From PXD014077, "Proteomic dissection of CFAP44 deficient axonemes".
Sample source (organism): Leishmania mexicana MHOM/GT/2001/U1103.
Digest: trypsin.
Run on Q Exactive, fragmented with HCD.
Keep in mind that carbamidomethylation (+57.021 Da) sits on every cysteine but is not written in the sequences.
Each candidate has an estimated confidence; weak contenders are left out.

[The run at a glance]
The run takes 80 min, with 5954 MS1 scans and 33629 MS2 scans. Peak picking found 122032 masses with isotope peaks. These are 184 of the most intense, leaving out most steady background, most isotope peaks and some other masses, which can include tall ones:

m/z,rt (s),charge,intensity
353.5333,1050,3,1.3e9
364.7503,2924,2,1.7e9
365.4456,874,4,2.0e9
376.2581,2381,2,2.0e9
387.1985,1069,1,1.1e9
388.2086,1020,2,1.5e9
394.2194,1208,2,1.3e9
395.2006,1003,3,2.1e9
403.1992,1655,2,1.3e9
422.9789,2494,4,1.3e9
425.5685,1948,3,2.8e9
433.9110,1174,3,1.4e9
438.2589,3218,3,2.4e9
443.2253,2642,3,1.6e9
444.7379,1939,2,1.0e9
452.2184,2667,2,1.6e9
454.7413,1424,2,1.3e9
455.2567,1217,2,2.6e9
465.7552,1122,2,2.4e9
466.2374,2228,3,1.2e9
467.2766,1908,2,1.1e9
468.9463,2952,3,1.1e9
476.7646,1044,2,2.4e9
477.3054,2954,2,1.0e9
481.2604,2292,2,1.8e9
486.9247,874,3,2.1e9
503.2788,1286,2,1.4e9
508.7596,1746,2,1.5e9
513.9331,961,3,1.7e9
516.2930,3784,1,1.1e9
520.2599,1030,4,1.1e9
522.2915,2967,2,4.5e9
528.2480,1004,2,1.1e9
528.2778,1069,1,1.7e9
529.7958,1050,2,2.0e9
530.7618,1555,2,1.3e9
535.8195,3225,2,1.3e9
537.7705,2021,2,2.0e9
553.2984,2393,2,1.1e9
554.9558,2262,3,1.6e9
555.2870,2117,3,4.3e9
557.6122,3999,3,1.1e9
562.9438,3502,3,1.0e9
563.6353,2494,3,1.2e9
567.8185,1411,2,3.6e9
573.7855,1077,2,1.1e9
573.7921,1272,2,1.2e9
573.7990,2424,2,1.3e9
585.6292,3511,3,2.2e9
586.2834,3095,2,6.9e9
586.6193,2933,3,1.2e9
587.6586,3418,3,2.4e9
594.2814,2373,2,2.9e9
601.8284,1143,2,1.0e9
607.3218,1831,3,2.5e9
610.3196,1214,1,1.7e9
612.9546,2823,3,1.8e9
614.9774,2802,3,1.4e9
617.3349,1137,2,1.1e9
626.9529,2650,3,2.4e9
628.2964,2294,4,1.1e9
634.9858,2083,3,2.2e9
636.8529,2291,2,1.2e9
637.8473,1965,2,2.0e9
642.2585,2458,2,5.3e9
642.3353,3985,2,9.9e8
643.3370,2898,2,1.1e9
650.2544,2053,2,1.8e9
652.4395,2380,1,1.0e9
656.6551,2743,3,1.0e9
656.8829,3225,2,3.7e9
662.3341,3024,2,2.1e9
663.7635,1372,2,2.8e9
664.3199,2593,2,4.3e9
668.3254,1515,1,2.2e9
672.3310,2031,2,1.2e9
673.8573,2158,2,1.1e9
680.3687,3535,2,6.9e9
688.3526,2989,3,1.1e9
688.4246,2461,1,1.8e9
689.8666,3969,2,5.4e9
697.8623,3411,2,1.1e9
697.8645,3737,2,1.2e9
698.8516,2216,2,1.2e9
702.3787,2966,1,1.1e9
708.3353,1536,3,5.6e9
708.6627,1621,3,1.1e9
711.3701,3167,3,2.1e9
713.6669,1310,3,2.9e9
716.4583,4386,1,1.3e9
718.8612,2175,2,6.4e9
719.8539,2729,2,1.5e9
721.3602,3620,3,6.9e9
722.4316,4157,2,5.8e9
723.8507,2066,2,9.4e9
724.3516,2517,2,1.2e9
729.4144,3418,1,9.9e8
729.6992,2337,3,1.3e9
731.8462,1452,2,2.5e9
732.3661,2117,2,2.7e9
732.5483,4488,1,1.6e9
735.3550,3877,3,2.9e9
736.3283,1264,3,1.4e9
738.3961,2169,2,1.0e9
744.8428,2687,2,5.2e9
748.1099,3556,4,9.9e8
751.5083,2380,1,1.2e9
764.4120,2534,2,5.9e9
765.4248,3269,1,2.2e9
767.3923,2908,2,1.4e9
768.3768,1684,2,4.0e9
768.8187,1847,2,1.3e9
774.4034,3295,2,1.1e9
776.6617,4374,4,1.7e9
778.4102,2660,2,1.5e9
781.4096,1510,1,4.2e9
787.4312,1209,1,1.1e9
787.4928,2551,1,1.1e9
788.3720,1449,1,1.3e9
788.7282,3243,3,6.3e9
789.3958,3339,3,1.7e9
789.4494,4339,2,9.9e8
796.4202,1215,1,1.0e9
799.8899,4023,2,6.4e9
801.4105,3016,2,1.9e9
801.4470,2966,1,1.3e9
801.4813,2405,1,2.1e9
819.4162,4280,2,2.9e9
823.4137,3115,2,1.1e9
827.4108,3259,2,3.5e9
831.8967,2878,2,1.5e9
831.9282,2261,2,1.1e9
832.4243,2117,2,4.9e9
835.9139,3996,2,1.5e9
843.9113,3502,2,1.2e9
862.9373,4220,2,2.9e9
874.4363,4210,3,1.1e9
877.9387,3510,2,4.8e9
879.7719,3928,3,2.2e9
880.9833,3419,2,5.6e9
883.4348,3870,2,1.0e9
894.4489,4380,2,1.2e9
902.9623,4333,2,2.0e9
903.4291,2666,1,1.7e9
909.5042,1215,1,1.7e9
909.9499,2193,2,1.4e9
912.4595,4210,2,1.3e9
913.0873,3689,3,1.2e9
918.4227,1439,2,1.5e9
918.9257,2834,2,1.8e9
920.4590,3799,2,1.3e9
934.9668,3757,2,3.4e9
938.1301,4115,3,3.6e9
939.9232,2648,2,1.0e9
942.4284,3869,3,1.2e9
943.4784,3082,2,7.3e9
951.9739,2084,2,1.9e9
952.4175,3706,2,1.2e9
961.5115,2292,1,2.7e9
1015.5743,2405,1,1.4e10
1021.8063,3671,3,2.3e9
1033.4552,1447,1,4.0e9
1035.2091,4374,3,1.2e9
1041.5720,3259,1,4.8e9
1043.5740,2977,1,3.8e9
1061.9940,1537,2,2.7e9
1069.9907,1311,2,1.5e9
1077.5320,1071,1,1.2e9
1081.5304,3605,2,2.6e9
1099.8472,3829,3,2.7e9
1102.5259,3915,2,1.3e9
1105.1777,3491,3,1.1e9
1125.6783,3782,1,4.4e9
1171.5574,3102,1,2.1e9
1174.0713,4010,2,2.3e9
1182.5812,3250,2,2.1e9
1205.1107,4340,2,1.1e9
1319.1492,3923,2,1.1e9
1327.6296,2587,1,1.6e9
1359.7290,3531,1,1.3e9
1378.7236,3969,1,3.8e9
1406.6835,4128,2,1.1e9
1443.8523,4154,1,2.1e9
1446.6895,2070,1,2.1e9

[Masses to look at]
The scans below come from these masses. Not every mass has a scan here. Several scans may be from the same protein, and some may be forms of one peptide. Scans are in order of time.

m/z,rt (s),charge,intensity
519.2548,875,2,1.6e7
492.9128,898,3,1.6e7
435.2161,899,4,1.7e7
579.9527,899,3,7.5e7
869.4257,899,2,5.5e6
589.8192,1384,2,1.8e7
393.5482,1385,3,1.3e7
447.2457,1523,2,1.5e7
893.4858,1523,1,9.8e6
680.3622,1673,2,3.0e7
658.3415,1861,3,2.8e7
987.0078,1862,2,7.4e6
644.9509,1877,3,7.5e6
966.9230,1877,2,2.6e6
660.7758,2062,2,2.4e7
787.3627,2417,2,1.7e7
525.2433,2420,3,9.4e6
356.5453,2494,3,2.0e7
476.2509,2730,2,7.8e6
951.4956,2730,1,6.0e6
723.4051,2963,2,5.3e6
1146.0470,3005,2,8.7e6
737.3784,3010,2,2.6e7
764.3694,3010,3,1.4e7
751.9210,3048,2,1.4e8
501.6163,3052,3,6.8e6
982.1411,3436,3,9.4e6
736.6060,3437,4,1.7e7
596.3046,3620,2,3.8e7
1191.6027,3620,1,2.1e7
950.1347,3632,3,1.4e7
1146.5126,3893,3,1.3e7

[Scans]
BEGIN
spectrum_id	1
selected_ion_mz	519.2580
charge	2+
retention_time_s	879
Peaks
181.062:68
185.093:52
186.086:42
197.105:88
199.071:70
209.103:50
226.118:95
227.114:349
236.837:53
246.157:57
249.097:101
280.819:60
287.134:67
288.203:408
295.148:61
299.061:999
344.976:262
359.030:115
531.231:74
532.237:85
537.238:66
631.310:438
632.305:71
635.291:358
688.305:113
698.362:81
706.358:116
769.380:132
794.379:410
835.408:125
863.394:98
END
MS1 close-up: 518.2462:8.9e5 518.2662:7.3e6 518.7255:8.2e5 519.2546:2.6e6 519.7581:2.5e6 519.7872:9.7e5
Identified fragments:
631.310: y5+
794.379: y6+
635.291: b5+
227.114: b2-NH3+
835.408: a7+
863.394: b7+
287.134: y2-NH3+
Sequences that fit: {"SRYNNVER": "85%", "none of these": "15%"}

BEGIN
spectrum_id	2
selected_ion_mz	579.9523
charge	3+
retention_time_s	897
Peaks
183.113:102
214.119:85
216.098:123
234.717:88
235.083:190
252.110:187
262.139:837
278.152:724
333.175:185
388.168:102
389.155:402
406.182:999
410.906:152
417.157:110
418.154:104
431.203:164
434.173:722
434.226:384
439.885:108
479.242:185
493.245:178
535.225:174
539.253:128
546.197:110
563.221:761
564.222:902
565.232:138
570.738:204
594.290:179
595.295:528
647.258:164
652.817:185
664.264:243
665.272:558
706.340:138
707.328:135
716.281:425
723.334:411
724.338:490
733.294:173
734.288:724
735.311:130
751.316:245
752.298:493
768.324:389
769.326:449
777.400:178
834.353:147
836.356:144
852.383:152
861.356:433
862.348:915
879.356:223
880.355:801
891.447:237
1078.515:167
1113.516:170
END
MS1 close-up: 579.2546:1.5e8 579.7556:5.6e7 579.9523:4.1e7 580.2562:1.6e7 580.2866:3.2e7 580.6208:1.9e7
Identified fragments:
262.139: y2+
595.295: b12++
434.226: y4+
333.175: y3+
479.242: b5+
652.817: b13++
836.356: y8+
735.311: y7+
Sequences that fit: {"GAVNHARPVTDADTADK": "90%"}

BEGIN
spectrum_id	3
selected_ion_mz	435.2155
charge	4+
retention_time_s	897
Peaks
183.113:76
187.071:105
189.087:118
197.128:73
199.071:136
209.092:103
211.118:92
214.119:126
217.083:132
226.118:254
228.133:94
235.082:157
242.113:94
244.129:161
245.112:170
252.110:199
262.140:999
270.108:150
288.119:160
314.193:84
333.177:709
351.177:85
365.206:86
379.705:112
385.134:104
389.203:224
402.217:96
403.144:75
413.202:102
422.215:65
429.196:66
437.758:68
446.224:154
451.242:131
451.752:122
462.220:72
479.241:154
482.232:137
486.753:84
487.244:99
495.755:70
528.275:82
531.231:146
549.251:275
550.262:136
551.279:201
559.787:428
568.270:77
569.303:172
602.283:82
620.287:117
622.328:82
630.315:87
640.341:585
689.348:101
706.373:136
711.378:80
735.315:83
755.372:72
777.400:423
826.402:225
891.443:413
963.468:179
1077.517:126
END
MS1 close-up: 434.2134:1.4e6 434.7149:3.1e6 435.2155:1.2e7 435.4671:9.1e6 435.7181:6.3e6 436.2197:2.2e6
Same neutral mass as scan 2, in a different charge state and at about the same time. The peaks in common include scan 2's y2+, y3+ and y7+.
Identified fragments:
262.140: y2+
333.177: y3+
559.787: b11++
549.251: y5+
551.279: b11-NH3++
245.112: y2-NH3+
244.129: y2-H2O+
288.119: TDA internal
270.108: TDA-H2O internal
706.373: b7+
451.752: b9++
620.287: y6+
413.202: PVTD internal
689.348: b7-NH3+
402.217: b8++
228.133: b3+
630.315: y12++
365.206: HAR internal
351.177: VNH internal
735.315: y7+
602.283: y6-H2O+
403.144: TDAD internal
422.215: AVNH internal
Sequences that fit: {"GAVNHARPVTDADTADK": "90%"}

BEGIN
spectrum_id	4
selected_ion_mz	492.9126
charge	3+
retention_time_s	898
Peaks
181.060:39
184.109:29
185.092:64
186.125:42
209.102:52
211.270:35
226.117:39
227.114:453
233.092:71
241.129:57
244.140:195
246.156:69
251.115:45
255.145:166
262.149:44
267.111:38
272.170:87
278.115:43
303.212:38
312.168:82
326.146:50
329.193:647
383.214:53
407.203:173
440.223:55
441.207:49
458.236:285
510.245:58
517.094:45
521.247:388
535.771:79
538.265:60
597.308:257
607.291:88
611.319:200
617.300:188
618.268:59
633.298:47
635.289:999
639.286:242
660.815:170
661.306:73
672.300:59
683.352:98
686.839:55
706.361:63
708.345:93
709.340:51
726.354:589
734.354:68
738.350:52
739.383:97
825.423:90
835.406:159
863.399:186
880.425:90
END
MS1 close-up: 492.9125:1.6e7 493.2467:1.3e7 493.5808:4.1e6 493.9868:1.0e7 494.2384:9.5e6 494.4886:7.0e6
Identified fragments:
635.289: b5+
329.193: y3+
726.354: y6-NH3+
227.114: b2-NH3+
521.247: b4+
458.236: y4+
597.308: y5-NH3+
244.140: b2+
617.300: y10++
863.399: b7+
407.203: b3+
255.145: y2-NH3+
835.406: a7+
825.423: y7-NH3+
607.291: a5+
272.170: y2+
312.168: y3-NH3+
535.771: y9++
734.354: b6+
706.361: a6+
618.268: b5-NH3+
686.839: y11-NH3++
440.223: y4-H2O+
441.207: y4-NH3+
278.115: YN internal
Sequences that fit: {"SRYNNVEREGPR": "90%"}

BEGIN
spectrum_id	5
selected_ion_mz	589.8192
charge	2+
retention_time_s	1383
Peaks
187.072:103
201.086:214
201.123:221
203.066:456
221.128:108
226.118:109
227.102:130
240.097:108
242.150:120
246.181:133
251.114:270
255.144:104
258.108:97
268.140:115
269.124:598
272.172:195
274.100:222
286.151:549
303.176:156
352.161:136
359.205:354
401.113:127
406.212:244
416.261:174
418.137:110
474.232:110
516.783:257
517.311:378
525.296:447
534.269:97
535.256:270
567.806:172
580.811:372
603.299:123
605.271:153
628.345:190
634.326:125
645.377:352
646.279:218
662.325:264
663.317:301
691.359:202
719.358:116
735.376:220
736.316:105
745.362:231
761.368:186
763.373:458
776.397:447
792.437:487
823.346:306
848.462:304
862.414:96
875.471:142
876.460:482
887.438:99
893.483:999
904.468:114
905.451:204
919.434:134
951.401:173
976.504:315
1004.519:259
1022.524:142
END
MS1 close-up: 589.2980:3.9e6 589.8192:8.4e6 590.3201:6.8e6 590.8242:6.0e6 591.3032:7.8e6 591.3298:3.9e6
Identified fragments:
893.483: y7+
269.124: b2-NH3+
286.151: b2+
792.437: y6+
876.460: b7+
763.373: b6+
525.296: y8++
517.311: y4+
580.811: precursor-H2O++
359.205: a3+
645.377: y5+
848.462: a7+
662.325: b5+
1004.519: b8+
516.783: y8-NH3++
745.362: b6-H2O+
735.376: a6+
628.345: y5-NH3+
416.261: y3+
303.176: y2+
875.471: y7-H2O+
242.150: LQ internal
268.140: b2-H2O+
534.269: b4+
Sequences that fit: {"ERTFQTLQR": "99%"}

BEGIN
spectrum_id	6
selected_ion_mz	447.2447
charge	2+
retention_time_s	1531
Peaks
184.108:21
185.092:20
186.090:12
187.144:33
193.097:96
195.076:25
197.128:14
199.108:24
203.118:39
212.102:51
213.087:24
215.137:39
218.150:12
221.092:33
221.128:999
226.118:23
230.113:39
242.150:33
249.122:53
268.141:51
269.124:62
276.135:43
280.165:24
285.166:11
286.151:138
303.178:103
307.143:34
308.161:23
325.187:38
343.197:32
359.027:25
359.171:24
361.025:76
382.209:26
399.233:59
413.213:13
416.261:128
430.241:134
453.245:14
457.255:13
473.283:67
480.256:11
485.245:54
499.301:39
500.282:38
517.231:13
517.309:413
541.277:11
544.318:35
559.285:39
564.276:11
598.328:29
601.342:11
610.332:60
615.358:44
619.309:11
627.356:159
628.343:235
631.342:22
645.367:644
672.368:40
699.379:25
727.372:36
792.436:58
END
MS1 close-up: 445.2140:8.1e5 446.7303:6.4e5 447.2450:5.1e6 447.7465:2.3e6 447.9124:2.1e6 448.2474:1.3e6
Against scan 5, this peptide measures about 285.15 Da lighter. The peaks in common include scan 5's y2+, y3+, y4+, y5+ and y6+. Shifted by that mass: that scan's b4+ to 249.122 (b2+ here).
Identified fragments:
221.128: a2+
645.367: y5+
517.309: y4+
628.343: y5-NH3+
627.356: y5-H2O+
286.151: y2-NH3+
416.261: y3+
303.178: y2+
399.233: y3-NH3+
792.436: y6+
249.122: b2+
212.102: QT-H2O internal
276.135: FQ internal
499.301: y4-H2O+
230.113: QT internal
215.137: TL internal
500.282: y4-NH3+
325.187: QTL-H2O internal
187.144: TL-CO internal
242.150: LQ internal
343.197: QTL internal
359.171: b3-H2O+
197.128: TL-H2O internal
285.166: y2-H2O+
Sequences that fit: {"TFQTLQR": "99%"}

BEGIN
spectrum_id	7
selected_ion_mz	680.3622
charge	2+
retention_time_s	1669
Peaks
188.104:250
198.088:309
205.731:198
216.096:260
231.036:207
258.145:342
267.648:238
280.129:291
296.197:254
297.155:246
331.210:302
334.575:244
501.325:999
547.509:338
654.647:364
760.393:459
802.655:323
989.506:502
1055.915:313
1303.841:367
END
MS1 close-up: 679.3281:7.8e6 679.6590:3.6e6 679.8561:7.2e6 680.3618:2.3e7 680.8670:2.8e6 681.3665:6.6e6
Identified fragments:
989.506: y9+
760.393: y7+
258.145: b3+
331.210: y3+
Sequences that fit: {"SAVLTQQTAEGVR": "90%"}

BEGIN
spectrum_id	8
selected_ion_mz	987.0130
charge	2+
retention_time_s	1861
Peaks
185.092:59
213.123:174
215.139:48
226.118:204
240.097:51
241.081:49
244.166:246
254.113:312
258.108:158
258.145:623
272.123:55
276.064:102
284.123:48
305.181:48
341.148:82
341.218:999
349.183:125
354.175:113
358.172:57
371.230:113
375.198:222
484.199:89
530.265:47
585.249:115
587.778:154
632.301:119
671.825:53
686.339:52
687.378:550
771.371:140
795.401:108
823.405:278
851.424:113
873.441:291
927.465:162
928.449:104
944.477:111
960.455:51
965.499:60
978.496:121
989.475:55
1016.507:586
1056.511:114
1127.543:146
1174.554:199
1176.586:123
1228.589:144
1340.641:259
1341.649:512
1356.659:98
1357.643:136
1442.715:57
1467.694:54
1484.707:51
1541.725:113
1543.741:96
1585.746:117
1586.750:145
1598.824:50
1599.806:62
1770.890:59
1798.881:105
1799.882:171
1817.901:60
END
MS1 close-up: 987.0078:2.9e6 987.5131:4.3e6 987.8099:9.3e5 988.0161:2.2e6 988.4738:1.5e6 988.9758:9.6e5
Identified fragments:
258.145: b3+
375.198: y3+
1799.882: b17+ 13C
927.465: y8-NH3+
258.108: AEG internal
1127.543: y10-NH3+
1586.750: y14-NH3+ 13C
1228.589: y11-NH3+
771.371: y6-NH3+
978.496: precursor-NH3++
632.301: y5+
1585.746: y14-NH3+
1056.511: y9-NH3+
371.230: b4+
944.477: y8+
1798.881: b17+
1356.659: y12-NH3+
1770.890: a17+
358.172: y3-NH3+
240.097: AEG-H2O internal
1484.707: y13-NH3+
1598.824: b15+
Sequences that fit: {"SAVLTQQTAEGVRQEAER": "90%"}

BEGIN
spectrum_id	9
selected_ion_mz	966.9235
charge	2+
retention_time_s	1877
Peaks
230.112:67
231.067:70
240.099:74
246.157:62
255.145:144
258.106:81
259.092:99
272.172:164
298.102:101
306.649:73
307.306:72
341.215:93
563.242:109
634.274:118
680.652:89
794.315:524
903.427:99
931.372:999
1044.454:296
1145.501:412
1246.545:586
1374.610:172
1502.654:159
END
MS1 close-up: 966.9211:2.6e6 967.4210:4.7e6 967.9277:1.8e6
Identified fragments:
931.372: y7+
1246.545: y10+
794.315: y6+
1145.501: y9+
1044.454: y8+
1374.610: y11+
272.172: y2+
1502.654: y13+
255.145: y2-NH3+
634.274: y5+
563.242: y4+
259.092: EE internal
230.112: QT internal
Sequences that fit: {"TAEEGAQTTLHCAMCPR": "99%"}

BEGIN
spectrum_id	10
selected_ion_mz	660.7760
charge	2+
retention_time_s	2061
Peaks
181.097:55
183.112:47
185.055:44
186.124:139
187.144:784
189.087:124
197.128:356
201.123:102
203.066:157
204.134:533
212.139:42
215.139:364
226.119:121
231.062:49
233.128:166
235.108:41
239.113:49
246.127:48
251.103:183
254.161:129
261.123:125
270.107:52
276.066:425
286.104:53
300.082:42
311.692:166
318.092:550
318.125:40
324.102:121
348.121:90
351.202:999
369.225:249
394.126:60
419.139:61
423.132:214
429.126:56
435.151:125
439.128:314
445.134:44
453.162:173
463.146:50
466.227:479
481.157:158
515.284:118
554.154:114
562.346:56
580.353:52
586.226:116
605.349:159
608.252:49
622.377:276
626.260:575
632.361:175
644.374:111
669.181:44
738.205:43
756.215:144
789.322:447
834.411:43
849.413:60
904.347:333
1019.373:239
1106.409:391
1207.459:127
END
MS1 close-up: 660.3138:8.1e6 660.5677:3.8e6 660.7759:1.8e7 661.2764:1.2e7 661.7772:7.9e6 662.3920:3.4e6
Identified fragments:
351.202: y3+
187.144: a2+
626.260: y5+
318.092: SDD internal
204.134: y2+
466.227: y4+
789.322: y6+
276.066: CD internal
1106.409: y9+
215.139: b2+
197.128: b2-H2O+
904.347: y7+
439.128: DYC internal
1019.373: y8+
423.132: CDF internal
481.157: SDDY internal
203.066: SD internal
186.124: y2-H2O+
1207.459: y10+
189.087: TS internal
324.102: YC internal
554.154: DDYC internal
419.139: TSDD internal
394.126: DDY internal
231.062: DD internal
608.252: y5-H2O+
185.055: SD-H2O internal
300.082: SDD-H2O internal
Sequences that fit: {"LTSDDYCDFGK": "99%"}

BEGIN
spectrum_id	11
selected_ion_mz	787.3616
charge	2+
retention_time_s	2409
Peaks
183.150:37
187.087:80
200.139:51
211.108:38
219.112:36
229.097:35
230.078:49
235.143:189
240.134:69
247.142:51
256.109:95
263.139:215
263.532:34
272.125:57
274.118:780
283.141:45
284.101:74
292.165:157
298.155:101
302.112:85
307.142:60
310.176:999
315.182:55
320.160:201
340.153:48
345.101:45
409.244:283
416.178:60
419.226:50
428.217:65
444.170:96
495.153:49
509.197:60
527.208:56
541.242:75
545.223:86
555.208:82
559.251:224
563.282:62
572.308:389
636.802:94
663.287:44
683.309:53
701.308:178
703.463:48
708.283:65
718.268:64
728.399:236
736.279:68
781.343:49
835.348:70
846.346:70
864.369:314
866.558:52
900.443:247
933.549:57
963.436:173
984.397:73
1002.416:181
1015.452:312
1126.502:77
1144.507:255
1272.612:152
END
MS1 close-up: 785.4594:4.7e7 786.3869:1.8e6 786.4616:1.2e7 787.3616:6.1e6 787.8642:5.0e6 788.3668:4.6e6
Identified fragments:
310.176: y2+
274.118: a2+
572.308: y4+
409.244: y3+
1144.507: y10+
900.443: y8+
728.399: y6+
559.251: b4+
263.139: VY internal
320.160: GVY internal
235.143: VY-CO internal
1002.416: b9+
292.165: y2-H2O+
1272.612: y11+
636.802: y11++
302.112: b2+
1126.502: y10-H2O+
541.242: b4-H2O+
284.101: b2-H2O+
984.397: b9-H2O+
272.125: DGV internal
315.182: WK internal
419.226: GVYV internal
230.078: GDG internal
345.101: DGDG internal
Sequences that fit: {"DWKEDGDGVYVYK": "99%"}

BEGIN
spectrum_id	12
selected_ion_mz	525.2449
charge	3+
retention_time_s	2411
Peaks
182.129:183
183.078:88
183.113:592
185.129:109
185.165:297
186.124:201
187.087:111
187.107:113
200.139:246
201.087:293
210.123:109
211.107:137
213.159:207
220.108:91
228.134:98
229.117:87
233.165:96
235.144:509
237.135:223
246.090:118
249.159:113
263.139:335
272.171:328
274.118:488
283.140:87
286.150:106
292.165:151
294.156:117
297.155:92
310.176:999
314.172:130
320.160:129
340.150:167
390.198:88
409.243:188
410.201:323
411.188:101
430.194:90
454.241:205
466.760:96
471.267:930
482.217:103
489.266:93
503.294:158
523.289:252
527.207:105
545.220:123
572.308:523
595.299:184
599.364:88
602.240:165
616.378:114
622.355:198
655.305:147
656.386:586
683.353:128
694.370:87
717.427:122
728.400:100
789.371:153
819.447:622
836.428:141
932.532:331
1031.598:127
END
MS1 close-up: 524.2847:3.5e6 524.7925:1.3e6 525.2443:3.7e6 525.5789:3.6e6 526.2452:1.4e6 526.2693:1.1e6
The same neutral mass as scan 11, at another charge and at about the same time. Shared peaks include that scan's y2+, y3+, y4+ and y6+.
Identified fragments:
310.176: y2+
572.308: y4+
274.118: a2+
409.243: y3+
292.165: y2-H2O+
728.400: y6+
Sequences that fit: {"DWKEDGDGVYVYK": "90%"}
Further peaks fit a co-eluting peptide: VHMNLVVVGHVDAGK (3+), giving b2+ 237.135, y4+ 390.198, b4+ 482.217, y5+ 489.266, b5+ 595.299, b6+ 694.370

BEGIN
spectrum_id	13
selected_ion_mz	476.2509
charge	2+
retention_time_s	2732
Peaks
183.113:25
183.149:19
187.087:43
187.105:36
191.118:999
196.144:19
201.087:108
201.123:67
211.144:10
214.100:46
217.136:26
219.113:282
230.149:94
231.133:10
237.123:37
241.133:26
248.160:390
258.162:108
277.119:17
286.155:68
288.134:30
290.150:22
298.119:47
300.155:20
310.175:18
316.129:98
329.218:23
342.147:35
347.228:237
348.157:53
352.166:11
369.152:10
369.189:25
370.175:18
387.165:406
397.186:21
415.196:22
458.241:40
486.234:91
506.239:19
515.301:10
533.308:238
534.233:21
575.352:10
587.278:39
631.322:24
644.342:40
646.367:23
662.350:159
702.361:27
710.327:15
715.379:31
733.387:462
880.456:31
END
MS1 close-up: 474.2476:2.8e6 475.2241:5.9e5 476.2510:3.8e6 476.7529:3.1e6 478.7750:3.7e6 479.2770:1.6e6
Identified fragments:
191.118: a2+
733.387: y6+
387.165: AEW internal
248.160: y2+
219.113: b2+
533.308: y4+
347.228: y3+
662.350: y5+
201.087: AE internal
258.162: WV-CO internal
316.129: EW internal
230.149: y2-H2O+
486.234: AEWV internal
286.155: WV internal
201.123: VT internal
348.157: FAE internal
298.119: EW-H2O internal
644.342: y5-H2O+
880.456: y7+
715.379: y6-H2O+
288.134: EW-CO internal
183.113: VT-H2O internal
329.218: y3-H2O+
415.196: EWV internal
290.150: b3+
397.186: EWV-H2O internal
534.233: FAEW internal
515.301: y4-H2O+
231.133: y2-NH3+
Sequences that fit: {"AFAEWVTK": "99%"}

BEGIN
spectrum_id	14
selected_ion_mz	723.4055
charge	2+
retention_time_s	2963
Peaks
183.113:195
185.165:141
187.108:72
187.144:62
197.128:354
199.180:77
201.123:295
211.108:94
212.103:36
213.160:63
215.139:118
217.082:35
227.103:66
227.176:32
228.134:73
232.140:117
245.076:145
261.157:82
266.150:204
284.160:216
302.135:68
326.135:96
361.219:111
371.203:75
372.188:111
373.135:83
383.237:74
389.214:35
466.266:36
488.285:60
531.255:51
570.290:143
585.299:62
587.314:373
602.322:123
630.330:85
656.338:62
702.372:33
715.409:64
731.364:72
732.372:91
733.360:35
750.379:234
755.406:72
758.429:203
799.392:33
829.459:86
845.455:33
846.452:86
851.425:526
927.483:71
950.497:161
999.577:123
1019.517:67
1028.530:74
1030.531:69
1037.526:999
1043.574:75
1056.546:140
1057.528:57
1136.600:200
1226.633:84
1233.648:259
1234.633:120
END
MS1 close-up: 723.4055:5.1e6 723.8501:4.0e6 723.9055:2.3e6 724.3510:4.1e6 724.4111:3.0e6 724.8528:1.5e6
Identified fragments:
1037.526: y9+
851.425: y7+
587.314: y5+
197.128: VP internal
201.123: VT internal
1233.648: y11+
750.379: y6+
284.160: PVS internal
266.150: PVS-H2O internal
1136.600: y10+
183.113: VT-H2O internal
950.497: y8+
570.290: y5-NH3+
185.165: a2+
361.219: y3+
732.372: y6-H2O+
187.108: VS internal
1019.517: y9-H2O+
227.103: PE internal
213.160: b2+
217.082: ES internal
Sequences that fit: {"LVPVSVTYPESVR": "99%"}

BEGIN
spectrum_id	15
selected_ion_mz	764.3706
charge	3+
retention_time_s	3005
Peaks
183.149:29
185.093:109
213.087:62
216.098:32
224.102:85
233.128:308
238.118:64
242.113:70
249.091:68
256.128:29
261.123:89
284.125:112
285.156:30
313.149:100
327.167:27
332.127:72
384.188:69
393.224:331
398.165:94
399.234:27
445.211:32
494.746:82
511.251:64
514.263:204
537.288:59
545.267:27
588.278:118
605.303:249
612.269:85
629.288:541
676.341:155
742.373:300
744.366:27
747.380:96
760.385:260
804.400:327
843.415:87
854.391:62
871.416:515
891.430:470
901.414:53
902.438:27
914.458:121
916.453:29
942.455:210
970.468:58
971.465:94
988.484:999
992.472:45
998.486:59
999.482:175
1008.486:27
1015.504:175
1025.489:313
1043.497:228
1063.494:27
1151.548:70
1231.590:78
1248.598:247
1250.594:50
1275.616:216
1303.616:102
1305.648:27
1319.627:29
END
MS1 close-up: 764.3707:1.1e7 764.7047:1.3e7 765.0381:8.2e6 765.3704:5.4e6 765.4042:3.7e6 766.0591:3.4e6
Identified fragments:
988.484: y10+
629.288: b5+
871.416: b7+
891.430: y9+
393.224: y3+
804.400: y8+
1025.489: b9-H2O+
233.128: PY-CO internal
742.373: b6+
605.303: y5+
1248.598: y12+
1043.497: b9+
1275.616: a11+
942.455: b8+
514.263: b4+
1015.504: a9+
676.341: y6+
914.458: a8+
588.278: y5-NH3+
284.125: APD internal
185.093: PS internal
1303.616: b11+
313.149: PSGA internal
747.380: y7+
971.465: y10-NH3+
261.123: PY internal
843.415: a7+
224.102: PSG-H2O internal
494.746: y10++
242.113: PSG internal
1151.548: y11+
384.188: PSGAA internal
854.391: b7-NH3+
213.087: PD internal
970.468: y10-H2O+
216.098: SGA internal
445.211: PYPS internal
399.234: b3+
Sequences that fit: {"RELDDLEATPYPSGAAPDAFR": "99%"}

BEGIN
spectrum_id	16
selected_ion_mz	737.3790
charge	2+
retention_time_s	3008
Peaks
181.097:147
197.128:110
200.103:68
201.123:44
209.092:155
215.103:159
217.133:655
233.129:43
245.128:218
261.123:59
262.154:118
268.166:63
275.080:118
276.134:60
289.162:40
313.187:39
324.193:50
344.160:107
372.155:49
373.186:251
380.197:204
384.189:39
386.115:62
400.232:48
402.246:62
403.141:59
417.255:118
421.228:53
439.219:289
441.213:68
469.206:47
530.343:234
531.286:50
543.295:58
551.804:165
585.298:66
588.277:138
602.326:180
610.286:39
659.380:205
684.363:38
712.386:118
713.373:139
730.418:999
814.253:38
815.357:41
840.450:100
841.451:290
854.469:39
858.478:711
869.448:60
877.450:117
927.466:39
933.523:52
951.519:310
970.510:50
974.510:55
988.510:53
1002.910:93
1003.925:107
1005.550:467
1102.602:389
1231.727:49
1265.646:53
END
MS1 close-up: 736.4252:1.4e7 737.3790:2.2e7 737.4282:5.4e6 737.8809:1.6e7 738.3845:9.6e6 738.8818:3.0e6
Identified fragments:
730.418: y6+
858.478: y7+
217.133: PF-CO internal
1005.550: y8+
1102.602: y9+
841.451: y7-NH3+
373.186: PFQ internal
530.343: y4+
245.128: PF internal
659.380: y5+
551.804: y9++
209.092: b2+
181.097: a2+
417.255: y3+
344.160: a3+
441.213: a4+
200.103: QA internal
276.134: FQ internal
261.123: PY internal
543.295: y9-NH3++
1265.646: y10+
421.228: y7-NH3++
988.510: y8-NH3+
372.155: b3+
400.232: y3-NH3+
469.206: b4+
233.129: PY-CO internal
815.357: b7+
Sequences that fit: {"[-17.0265]-QPYPFQAEINRK": "99%"}

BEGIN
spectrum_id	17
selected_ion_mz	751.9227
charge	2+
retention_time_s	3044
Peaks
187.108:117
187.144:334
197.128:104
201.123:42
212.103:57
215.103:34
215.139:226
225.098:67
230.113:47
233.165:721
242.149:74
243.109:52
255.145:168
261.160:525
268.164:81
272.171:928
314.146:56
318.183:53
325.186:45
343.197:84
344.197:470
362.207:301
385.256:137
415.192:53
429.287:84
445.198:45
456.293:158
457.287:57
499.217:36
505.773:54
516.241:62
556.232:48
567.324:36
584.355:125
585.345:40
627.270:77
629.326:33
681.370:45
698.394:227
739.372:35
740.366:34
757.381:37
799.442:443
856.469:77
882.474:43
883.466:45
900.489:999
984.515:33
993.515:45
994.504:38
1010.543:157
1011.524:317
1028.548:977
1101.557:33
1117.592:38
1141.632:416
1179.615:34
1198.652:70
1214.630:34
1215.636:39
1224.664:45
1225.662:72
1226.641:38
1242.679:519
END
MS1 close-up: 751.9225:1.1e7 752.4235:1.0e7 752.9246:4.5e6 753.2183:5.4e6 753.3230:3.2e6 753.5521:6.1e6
Identified fragments:
900.489: y8+
1028.548: y9+
272.171: y2+
233.165: a2+
261.160: b2+
1242.679: y11+
344.197: b3-H2O+
799.442: y7+
1141.632: y10+
187.144: LT-CO internal
1011.524: y9-NH3+
362.207: b3+
698.394: y6+
215.139: LT internal
255.145: y2-NH3+
456.293: y4+
1010.543: y9-H2O+
385.256: y3+
584.355: y5+
197.128: LT-H2O internal
343.197: TLQ internal
242.149: LQ internal
1225.662: y11-NH3+
212.103: QT-H2O internal
314.146: NQA internal
505.773: y9-H2O++
415.192: TNQA internal
243.109: NQ internal
230.113: QT internal
681.370: y6-NH3+
325.186: TLQ-H2O internal
883.466: y8-NH3+
1224.664: y11-H2O+
882.474: y8-H2O+
585.345: b5-H2O+
1215.636: b11-NH3+ 13C
567.324: y5-NH3+
1214.630: b11-NH3+
1101.557: b10-NH3+
Sequences that fit: {"FLTLQTTNQAIPR": "99%"}

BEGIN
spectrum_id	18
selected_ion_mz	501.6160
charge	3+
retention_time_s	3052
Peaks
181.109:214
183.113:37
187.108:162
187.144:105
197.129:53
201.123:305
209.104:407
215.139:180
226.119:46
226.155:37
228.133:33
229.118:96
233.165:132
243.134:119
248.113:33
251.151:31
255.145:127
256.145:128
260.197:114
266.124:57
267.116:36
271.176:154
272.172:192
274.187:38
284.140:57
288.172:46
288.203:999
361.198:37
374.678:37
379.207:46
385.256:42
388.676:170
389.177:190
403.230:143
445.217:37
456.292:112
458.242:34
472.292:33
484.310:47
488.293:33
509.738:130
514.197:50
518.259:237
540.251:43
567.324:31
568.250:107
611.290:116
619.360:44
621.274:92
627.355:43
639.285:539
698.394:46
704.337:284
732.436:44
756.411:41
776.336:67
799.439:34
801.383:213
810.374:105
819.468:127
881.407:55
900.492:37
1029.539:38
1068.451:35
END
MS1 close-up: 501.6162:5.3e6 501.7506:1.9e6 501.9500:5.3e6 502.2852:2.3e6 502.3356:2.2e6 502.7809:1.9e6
The same neutral mass as scan 17, at another charge and at about the same time. The peaks in common include that scan's y2+, y3+, y4+, y6+, y7+ and y8+.
Identified fragments:
272.172: y2+
233.165: a2+
255.145: y2-NH3+
456.292: y4+
698.394: y6+
385.256: y3+
1029.539: b9-H2O+
900.492: y8+
799.439: y7+
567.324: y5-NH3+
Sequences that fit: {"FLTLQTTNQAIPR": "90%"}

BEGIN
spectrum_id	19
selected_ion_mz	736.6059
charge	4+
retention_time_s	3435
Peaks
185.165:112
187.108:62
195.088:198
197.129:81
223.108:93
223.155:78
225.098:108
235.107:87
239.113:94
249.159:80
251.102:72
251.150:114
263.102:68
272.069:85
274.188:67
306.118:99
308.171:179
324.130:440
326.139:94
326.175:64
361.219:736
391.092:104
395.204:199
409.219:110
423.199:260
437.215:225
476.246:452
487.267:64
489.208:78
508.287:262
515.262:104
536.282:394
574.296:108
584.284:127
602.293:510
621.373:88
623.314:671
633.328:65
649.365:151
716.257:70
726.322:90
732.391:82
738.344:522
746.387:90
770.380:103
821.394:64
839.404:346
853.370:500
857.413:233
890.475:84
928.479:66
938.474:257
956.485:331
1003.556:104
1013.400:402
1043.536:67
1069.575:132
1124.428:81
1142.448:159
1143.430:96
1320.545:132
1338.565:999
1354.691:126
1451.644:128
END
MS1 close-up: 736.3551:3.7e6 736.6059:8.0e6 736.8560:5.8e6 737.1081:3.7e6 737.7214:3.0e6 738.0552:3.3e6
Identified fragments:
1338.565: y11+
361.219: y3+
623.314: y5+
738.344: y6+
602.293: b5+
853.370: y7+
476.246: y4+
324.130: EGH internal
1013.400: y8+
839.404: b8-H2O+
956.485: b9+
423.199: THSP internal
938.474: b9-H2O+
857.413: b8+
437.215: EGHL internal
195.088: GH internal
308.171: GHL internal
1142.448: y9+
1320.545: y11-H2O+
1069.575: b10+
1451.644: y12+
584.284: b5-H2O+
1354.691: b13+
251.150: HL internal
225.098: HS internal
574.296: a5+
391.092: CDD internal
515.262: b4+
770.380: b7+
306.118: EGH-H2O internal
239.113: TH internal
746.387: b14++
726.322: y12++
235.107: DF-CO internal
197.129: PV internal
1124.428: y9-H2O+
249.159: a2+
489.208: YTHS internal
223.155: HL-CO internal
716.257: PVECDD internal
263.102: DF internal
274.188: y2+
487.267: a4+
187.108: SV internal
Sequences that fit: {"LYTHSPASVLVEGHLPVECDDFDSVR with an M+1 precursor": "99%"}

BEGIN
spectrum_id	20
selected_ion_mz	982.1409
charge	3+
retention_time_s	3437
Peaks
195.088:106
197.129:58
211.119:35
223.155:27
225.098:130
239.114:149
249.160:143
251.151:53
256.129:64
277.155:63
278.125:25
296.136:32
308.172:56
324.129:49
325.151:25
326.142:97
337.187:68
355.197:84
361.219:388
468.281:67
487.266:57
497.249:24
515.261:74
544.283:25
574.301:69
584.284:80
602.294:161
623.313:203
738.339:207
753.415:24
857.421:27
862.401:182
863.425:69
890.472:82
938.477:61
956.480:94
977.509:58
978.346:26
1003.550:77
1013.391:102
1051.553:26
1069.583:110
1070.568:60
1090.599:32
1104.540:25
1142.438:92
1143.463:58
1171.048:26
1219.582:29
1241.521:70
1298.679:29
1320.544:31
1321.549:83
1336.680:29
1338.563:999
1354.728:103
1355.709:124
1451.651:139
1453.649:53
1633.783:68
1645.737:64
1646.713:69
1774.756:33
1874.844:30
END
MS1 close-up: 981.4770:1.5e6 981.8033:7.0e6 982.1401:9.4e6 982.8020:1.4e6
Identified fragments:
1338.563: y11+
361.219: y3+
738.339: y6+
623.313: y5+
602.294: b5+
239.114: TH internal
249.160: a2+
1451.651: y12+
225.098: HS internal
1069.583: b10+
195.088: GH internal
1013.391: y8+
956.480: b9+
1142.438: y9+
355.197: PASV internal
1321.549: y11-NH3+
584.284: b5-H2O+
515.261: b4+
1241.521: y10+
574.301: a5+
468.281: PASVL internal
1645.737: y14+
256.129: SPA internal
277.155: b2+
938.477: b9-H2O+
197.129: PV internal
487.266: a4+
308.172: GHL internal
251.151: HL internal
324.129: EGH internal
211.119: TH-CO internal
1774.756: y15+
1320.544: y11-H2O+
1336.680: b13-H2O+
223.155: HL-CO internal
857.421: b8+
1171.048: y21++
1051.553: b10-H2O+
497.249: b4-H2O+
Sequences that fit: {"LYTHSPASVLVEGHLPVECDDFDSVR with an M+2 precursor": "99%"}

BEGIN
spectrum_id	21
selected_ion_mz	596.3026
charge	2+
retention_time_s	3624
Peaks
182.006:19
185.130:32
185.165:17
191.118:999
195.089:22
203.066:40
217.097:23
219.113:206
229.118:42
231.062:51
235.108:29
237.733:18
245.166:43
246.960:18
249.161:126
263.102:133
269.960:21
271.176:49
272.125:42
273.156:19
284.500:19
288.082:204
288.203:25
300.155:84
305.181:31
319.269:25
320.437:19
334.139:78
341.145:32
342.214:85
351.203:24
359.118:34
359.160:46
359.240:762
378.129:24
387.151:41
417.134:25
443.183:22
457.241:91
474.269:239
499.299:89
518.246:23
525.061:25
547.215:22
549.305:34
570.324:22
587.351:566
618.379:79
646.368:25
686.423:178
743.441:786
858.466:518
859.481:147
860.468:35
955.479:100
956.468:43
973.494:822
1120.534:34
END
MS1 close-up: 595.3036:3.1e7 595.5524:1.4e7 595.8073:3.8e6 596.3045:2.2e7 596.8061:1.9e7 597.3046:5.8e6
Identified fragments:
191.118: a2+
973.494: y9+
743.441: y7+
359.240: y3+
587.351: y5+
858.466: y8+
474.269: y4+
219.113: b2+
288.082: DDG internal
686.423: y6+
263.102: FD internal
955.479: y9-H2O+
457.241: y4-NH3+
342.214: y3-NH3+
300.155: LDA internal
334.139: b3+
231.062: DD internal
271.176: y2-NH3+
956.468: y9-NH3+
229.118: LD internal
272.125: DGV internal
387.151: DDGV internal
203.066: DD-CO internal
185.130: AL internal
235.108: FD-CO internal
288.203: y2+
378.129: FDD internal
570.324: y5-NH3+
Sequences that fit: {"AFDDGVLDALR": "99%"}

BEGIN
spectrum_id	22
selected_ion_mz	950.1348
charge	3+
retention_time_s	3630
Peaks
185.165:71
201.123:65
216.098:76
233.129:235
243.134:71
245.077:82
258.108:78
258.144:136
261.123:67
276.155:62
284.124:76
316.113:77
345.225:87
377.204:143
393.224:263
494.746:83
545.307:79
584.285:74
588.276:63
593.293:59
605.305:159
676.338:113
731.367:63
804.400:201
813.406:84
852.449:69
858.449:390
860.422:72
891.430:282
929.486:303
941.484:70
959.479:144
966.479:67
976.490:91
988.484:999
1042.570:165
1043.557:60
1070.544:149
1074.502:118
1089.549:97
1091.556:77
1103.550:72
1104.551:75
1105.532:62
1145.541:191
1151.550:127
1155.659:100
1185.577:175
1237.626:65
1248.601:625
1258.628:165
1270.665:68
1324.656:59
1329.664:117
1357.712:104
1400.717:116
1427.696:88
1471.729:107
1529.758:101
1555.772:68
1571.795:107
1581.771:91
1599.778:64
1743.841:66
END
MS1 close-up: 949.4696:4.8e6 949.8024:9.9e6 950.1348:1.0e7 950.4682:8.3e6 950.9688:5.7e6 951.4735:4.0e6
Identified fragments:
988.484: y10+
1248.601: y12+
891.430: y9+
393.224: y3+
233.129: PY-CO internal
804.400: y8+
1185.577: b10+
605.305: y5+
1070.544: b9+
1151.550: y11+
676.338: y6+
1571.795: a14+
1581.771: b14-H2O+
1427.696: b12+
494.746: y10++
245.077: b2+
316.113: b3+
284.124: APD internal
216.098: SGA internal
584.285: b10-H2O++
243.134: EL internal
261.123: PY internal
1599.778: b14+
588.276: y5-NH3+
593.293: b10++
Sequences that fit: {"EDALKRELDDLEATPYPSGAAPDAFR with an M+1 precursor": "99%"}

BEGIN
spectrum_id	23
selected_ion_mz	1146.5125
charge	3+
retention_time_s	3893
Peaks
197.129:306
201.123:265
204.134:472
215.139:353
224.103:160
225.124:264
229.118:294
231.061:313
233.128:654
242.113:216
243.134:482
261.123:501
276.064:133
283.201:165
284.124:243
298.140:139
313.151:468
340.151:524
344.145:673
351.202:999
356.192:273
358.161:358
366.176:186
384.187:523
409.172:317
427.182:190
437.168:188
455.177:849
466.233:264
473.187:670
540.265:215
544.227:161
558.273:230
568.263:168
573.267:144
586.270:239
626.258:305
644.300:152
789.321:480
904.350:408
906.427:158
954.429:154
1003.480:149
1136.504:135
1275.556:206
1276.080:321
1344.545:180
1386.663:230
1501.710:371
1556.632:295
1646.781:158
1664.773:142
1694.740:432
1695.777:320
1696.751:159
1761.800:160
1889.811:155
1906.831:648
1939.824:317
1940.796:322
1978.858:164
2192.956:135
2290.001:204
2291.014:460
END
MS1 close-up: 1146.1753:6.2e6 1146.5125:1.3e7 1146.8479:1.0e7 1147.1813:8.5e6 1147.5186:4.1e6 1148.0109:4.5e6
Identified fragments:
351.202: y3+
455.177: b4-H2O+
344.145: LDD internal
473.187: b4+
233.128: PY-CO internal
1906.831: y16+
340.151: b3-H2O+
384.187: PSGAA internal
261.123: PY internal
243.134: b2+
789.321: y6+
204.134: y2+
313.151: PSGA internal
2291.014: y21+ 13C
1694.740: y14+
904.350: y7+
358.161: b3+
215.139: a2+
231.061: DD internal
626.258: y5+
229.118: LD internal
201.123: LD-CO internal
225.124: b2-H2O+
466.233: y4+
284.124: APD internal
586.270: b5+
558.273: a5+
242.113: PSG internal
1275.556: y23++
2290.001: y21+
568.263: b5-H2O+
224.103: PSG-H2O internal
1889.811: y16-NH3+
573.267: PYPSGA internal
2192.956: y20+
1136.504: y21-H2O++
276.064: CD internal
Sequences that fit: {"ELDDLEATPYPSGAAPDAFRLTSDDYCDFGK with an M+1 precursor": "99%"}

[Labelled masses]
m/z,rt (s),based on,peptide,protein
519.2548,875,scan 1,SRYNNVER,Uncharacterized protein (E9AZN6)
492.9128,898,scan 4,SRYNNVEREGPR,Uncharacterized protein (E9AZN6)
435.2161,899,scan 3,GAVNHARPVTDADTADK,Short-chain dehydrogenase (E9B694)
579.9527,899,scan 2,GAVNHARPVTDADTADK,Short-chain dehydrogenase (E9B694)
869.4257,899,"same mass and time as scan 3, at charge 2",GAVNHARPVTDADTADK,Short-chain dehydrogenase (E9B694)
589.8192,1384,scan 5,ERTFQTLQR,Uncharacterized protein (E9AZN6)
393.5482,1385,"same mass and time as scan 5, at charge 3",ERTFQTLQR,Uncharacterized protein (E9AZN6)
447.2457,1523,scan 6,TFQTLQR,Uncharacterized protein (E9AZN6)
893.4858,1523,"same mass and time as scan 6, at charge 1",TFQTLQR,Uncharacterized protein (E9AZN6)
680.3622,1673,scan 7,SAVLTQQTAEGVR,Short-chain dehydrogenase (E9B694)
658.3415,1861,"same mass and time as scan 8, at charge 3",SAVLTQQTAEGVRQEAER,Short-chain dehydrogenase (E9B694)
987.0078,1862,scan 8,SAVLTQQTAEGVRQEAER,Short-chain dehydrogenase (E9B694)
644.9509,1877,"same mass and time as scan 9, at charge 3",TAEEGAQTTLHCAMCPR,Short-chain dehydrogenase (E9B694)
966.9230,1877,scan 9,TAEEGAQTTLHCAMCPR,Short-chain dehydrogenase (E9B694)
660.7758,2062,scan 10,LTSDDYCDFGK,Uncharacterized protein (E9AZN6)
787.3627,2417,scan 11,DWKEDGDGVYVYK,Uncharacterized protein (E9AZN6)
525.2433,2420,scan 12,DWKEDGDGVYVYK,Uncharacterized protein (E9AZN6)
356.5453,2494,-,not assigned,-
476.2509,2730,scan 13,AFAEWVTK,Short-chain dehydrogenase (E9B694)
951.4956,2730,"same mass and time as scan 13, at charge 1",AFAEWVTK,Short-chain dehydrogenase (E9B694)
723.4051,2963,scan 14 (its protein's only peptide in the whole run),LVPVSVTYPESVR,Uncharacterized protein (E9B237) (rests on one peptide)
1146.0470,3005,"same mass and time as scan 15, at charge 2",RELDDLEATPYPSGAAPDAFR,Uncharacterized protein (E9AZN6)
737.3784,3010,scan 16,[-17.0265]-QPYPFQAEINRK,Uncharacterized protein (E9AZN6)
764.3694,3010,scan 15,RELDDLEATPYPSGAAPDAFR,Uncharacterized protein (E9AZN6)
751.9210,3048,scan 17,FLTLQTTNQAIPR,Uncharacterized protein (E9AZN6)
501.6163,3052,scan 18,FLTLQTTNQAIPR,Uncharacterized protein (E9AZN6)
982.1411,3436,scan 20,LYTHSPASVLVEGHLPVECDDFDSVR with an M+2 precursor,Short-chain dehydrogenase (E9B694)
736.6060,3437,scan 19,LYTHSPASVLVEGHLPVECDDFDSVR with an M+1 precursor,Short-chain dehydrogenase (E9B694)
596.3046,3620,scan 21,AFDDGVLDALR,Uncharacterized protein (E9AZN6)
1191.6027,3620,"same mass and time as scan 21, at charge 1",AFDDGVLDALR,Uncharacterized protein (E9AZN6)
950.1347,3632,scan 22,EDALKRELDDLEATPYPSGAAPDAFR with an M+1 precursor,Uncharacterized protein (E9AZN6)
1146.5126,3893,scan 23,ELDDLEATPYPSGAAPDAFRLTSDDYCDFGK with an M+1 precursor,Uncharacterized protein (E9AZN6)

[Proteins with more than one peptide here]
- Scans 1, 4, 5, 6, 10, 11, 12, 15, 16, 17, 18, 21, 22 and 23: 12 peptides of Uncharacterized protein (LMXM_28_0740, E9AZN6). These scans cover residues 28-39, 109-132, 138-174, 184-208 and 211-219 of its 394 residues.
- Scans 2, 3, 7, 8, 9, 13, 19 and 20: 6 peptides of Short-chain dehydrogenase (LMXM_34_2150, E9B694). These scans cover residues 47-63, 113-130, 138-171 and 365-381 of its 440 residues.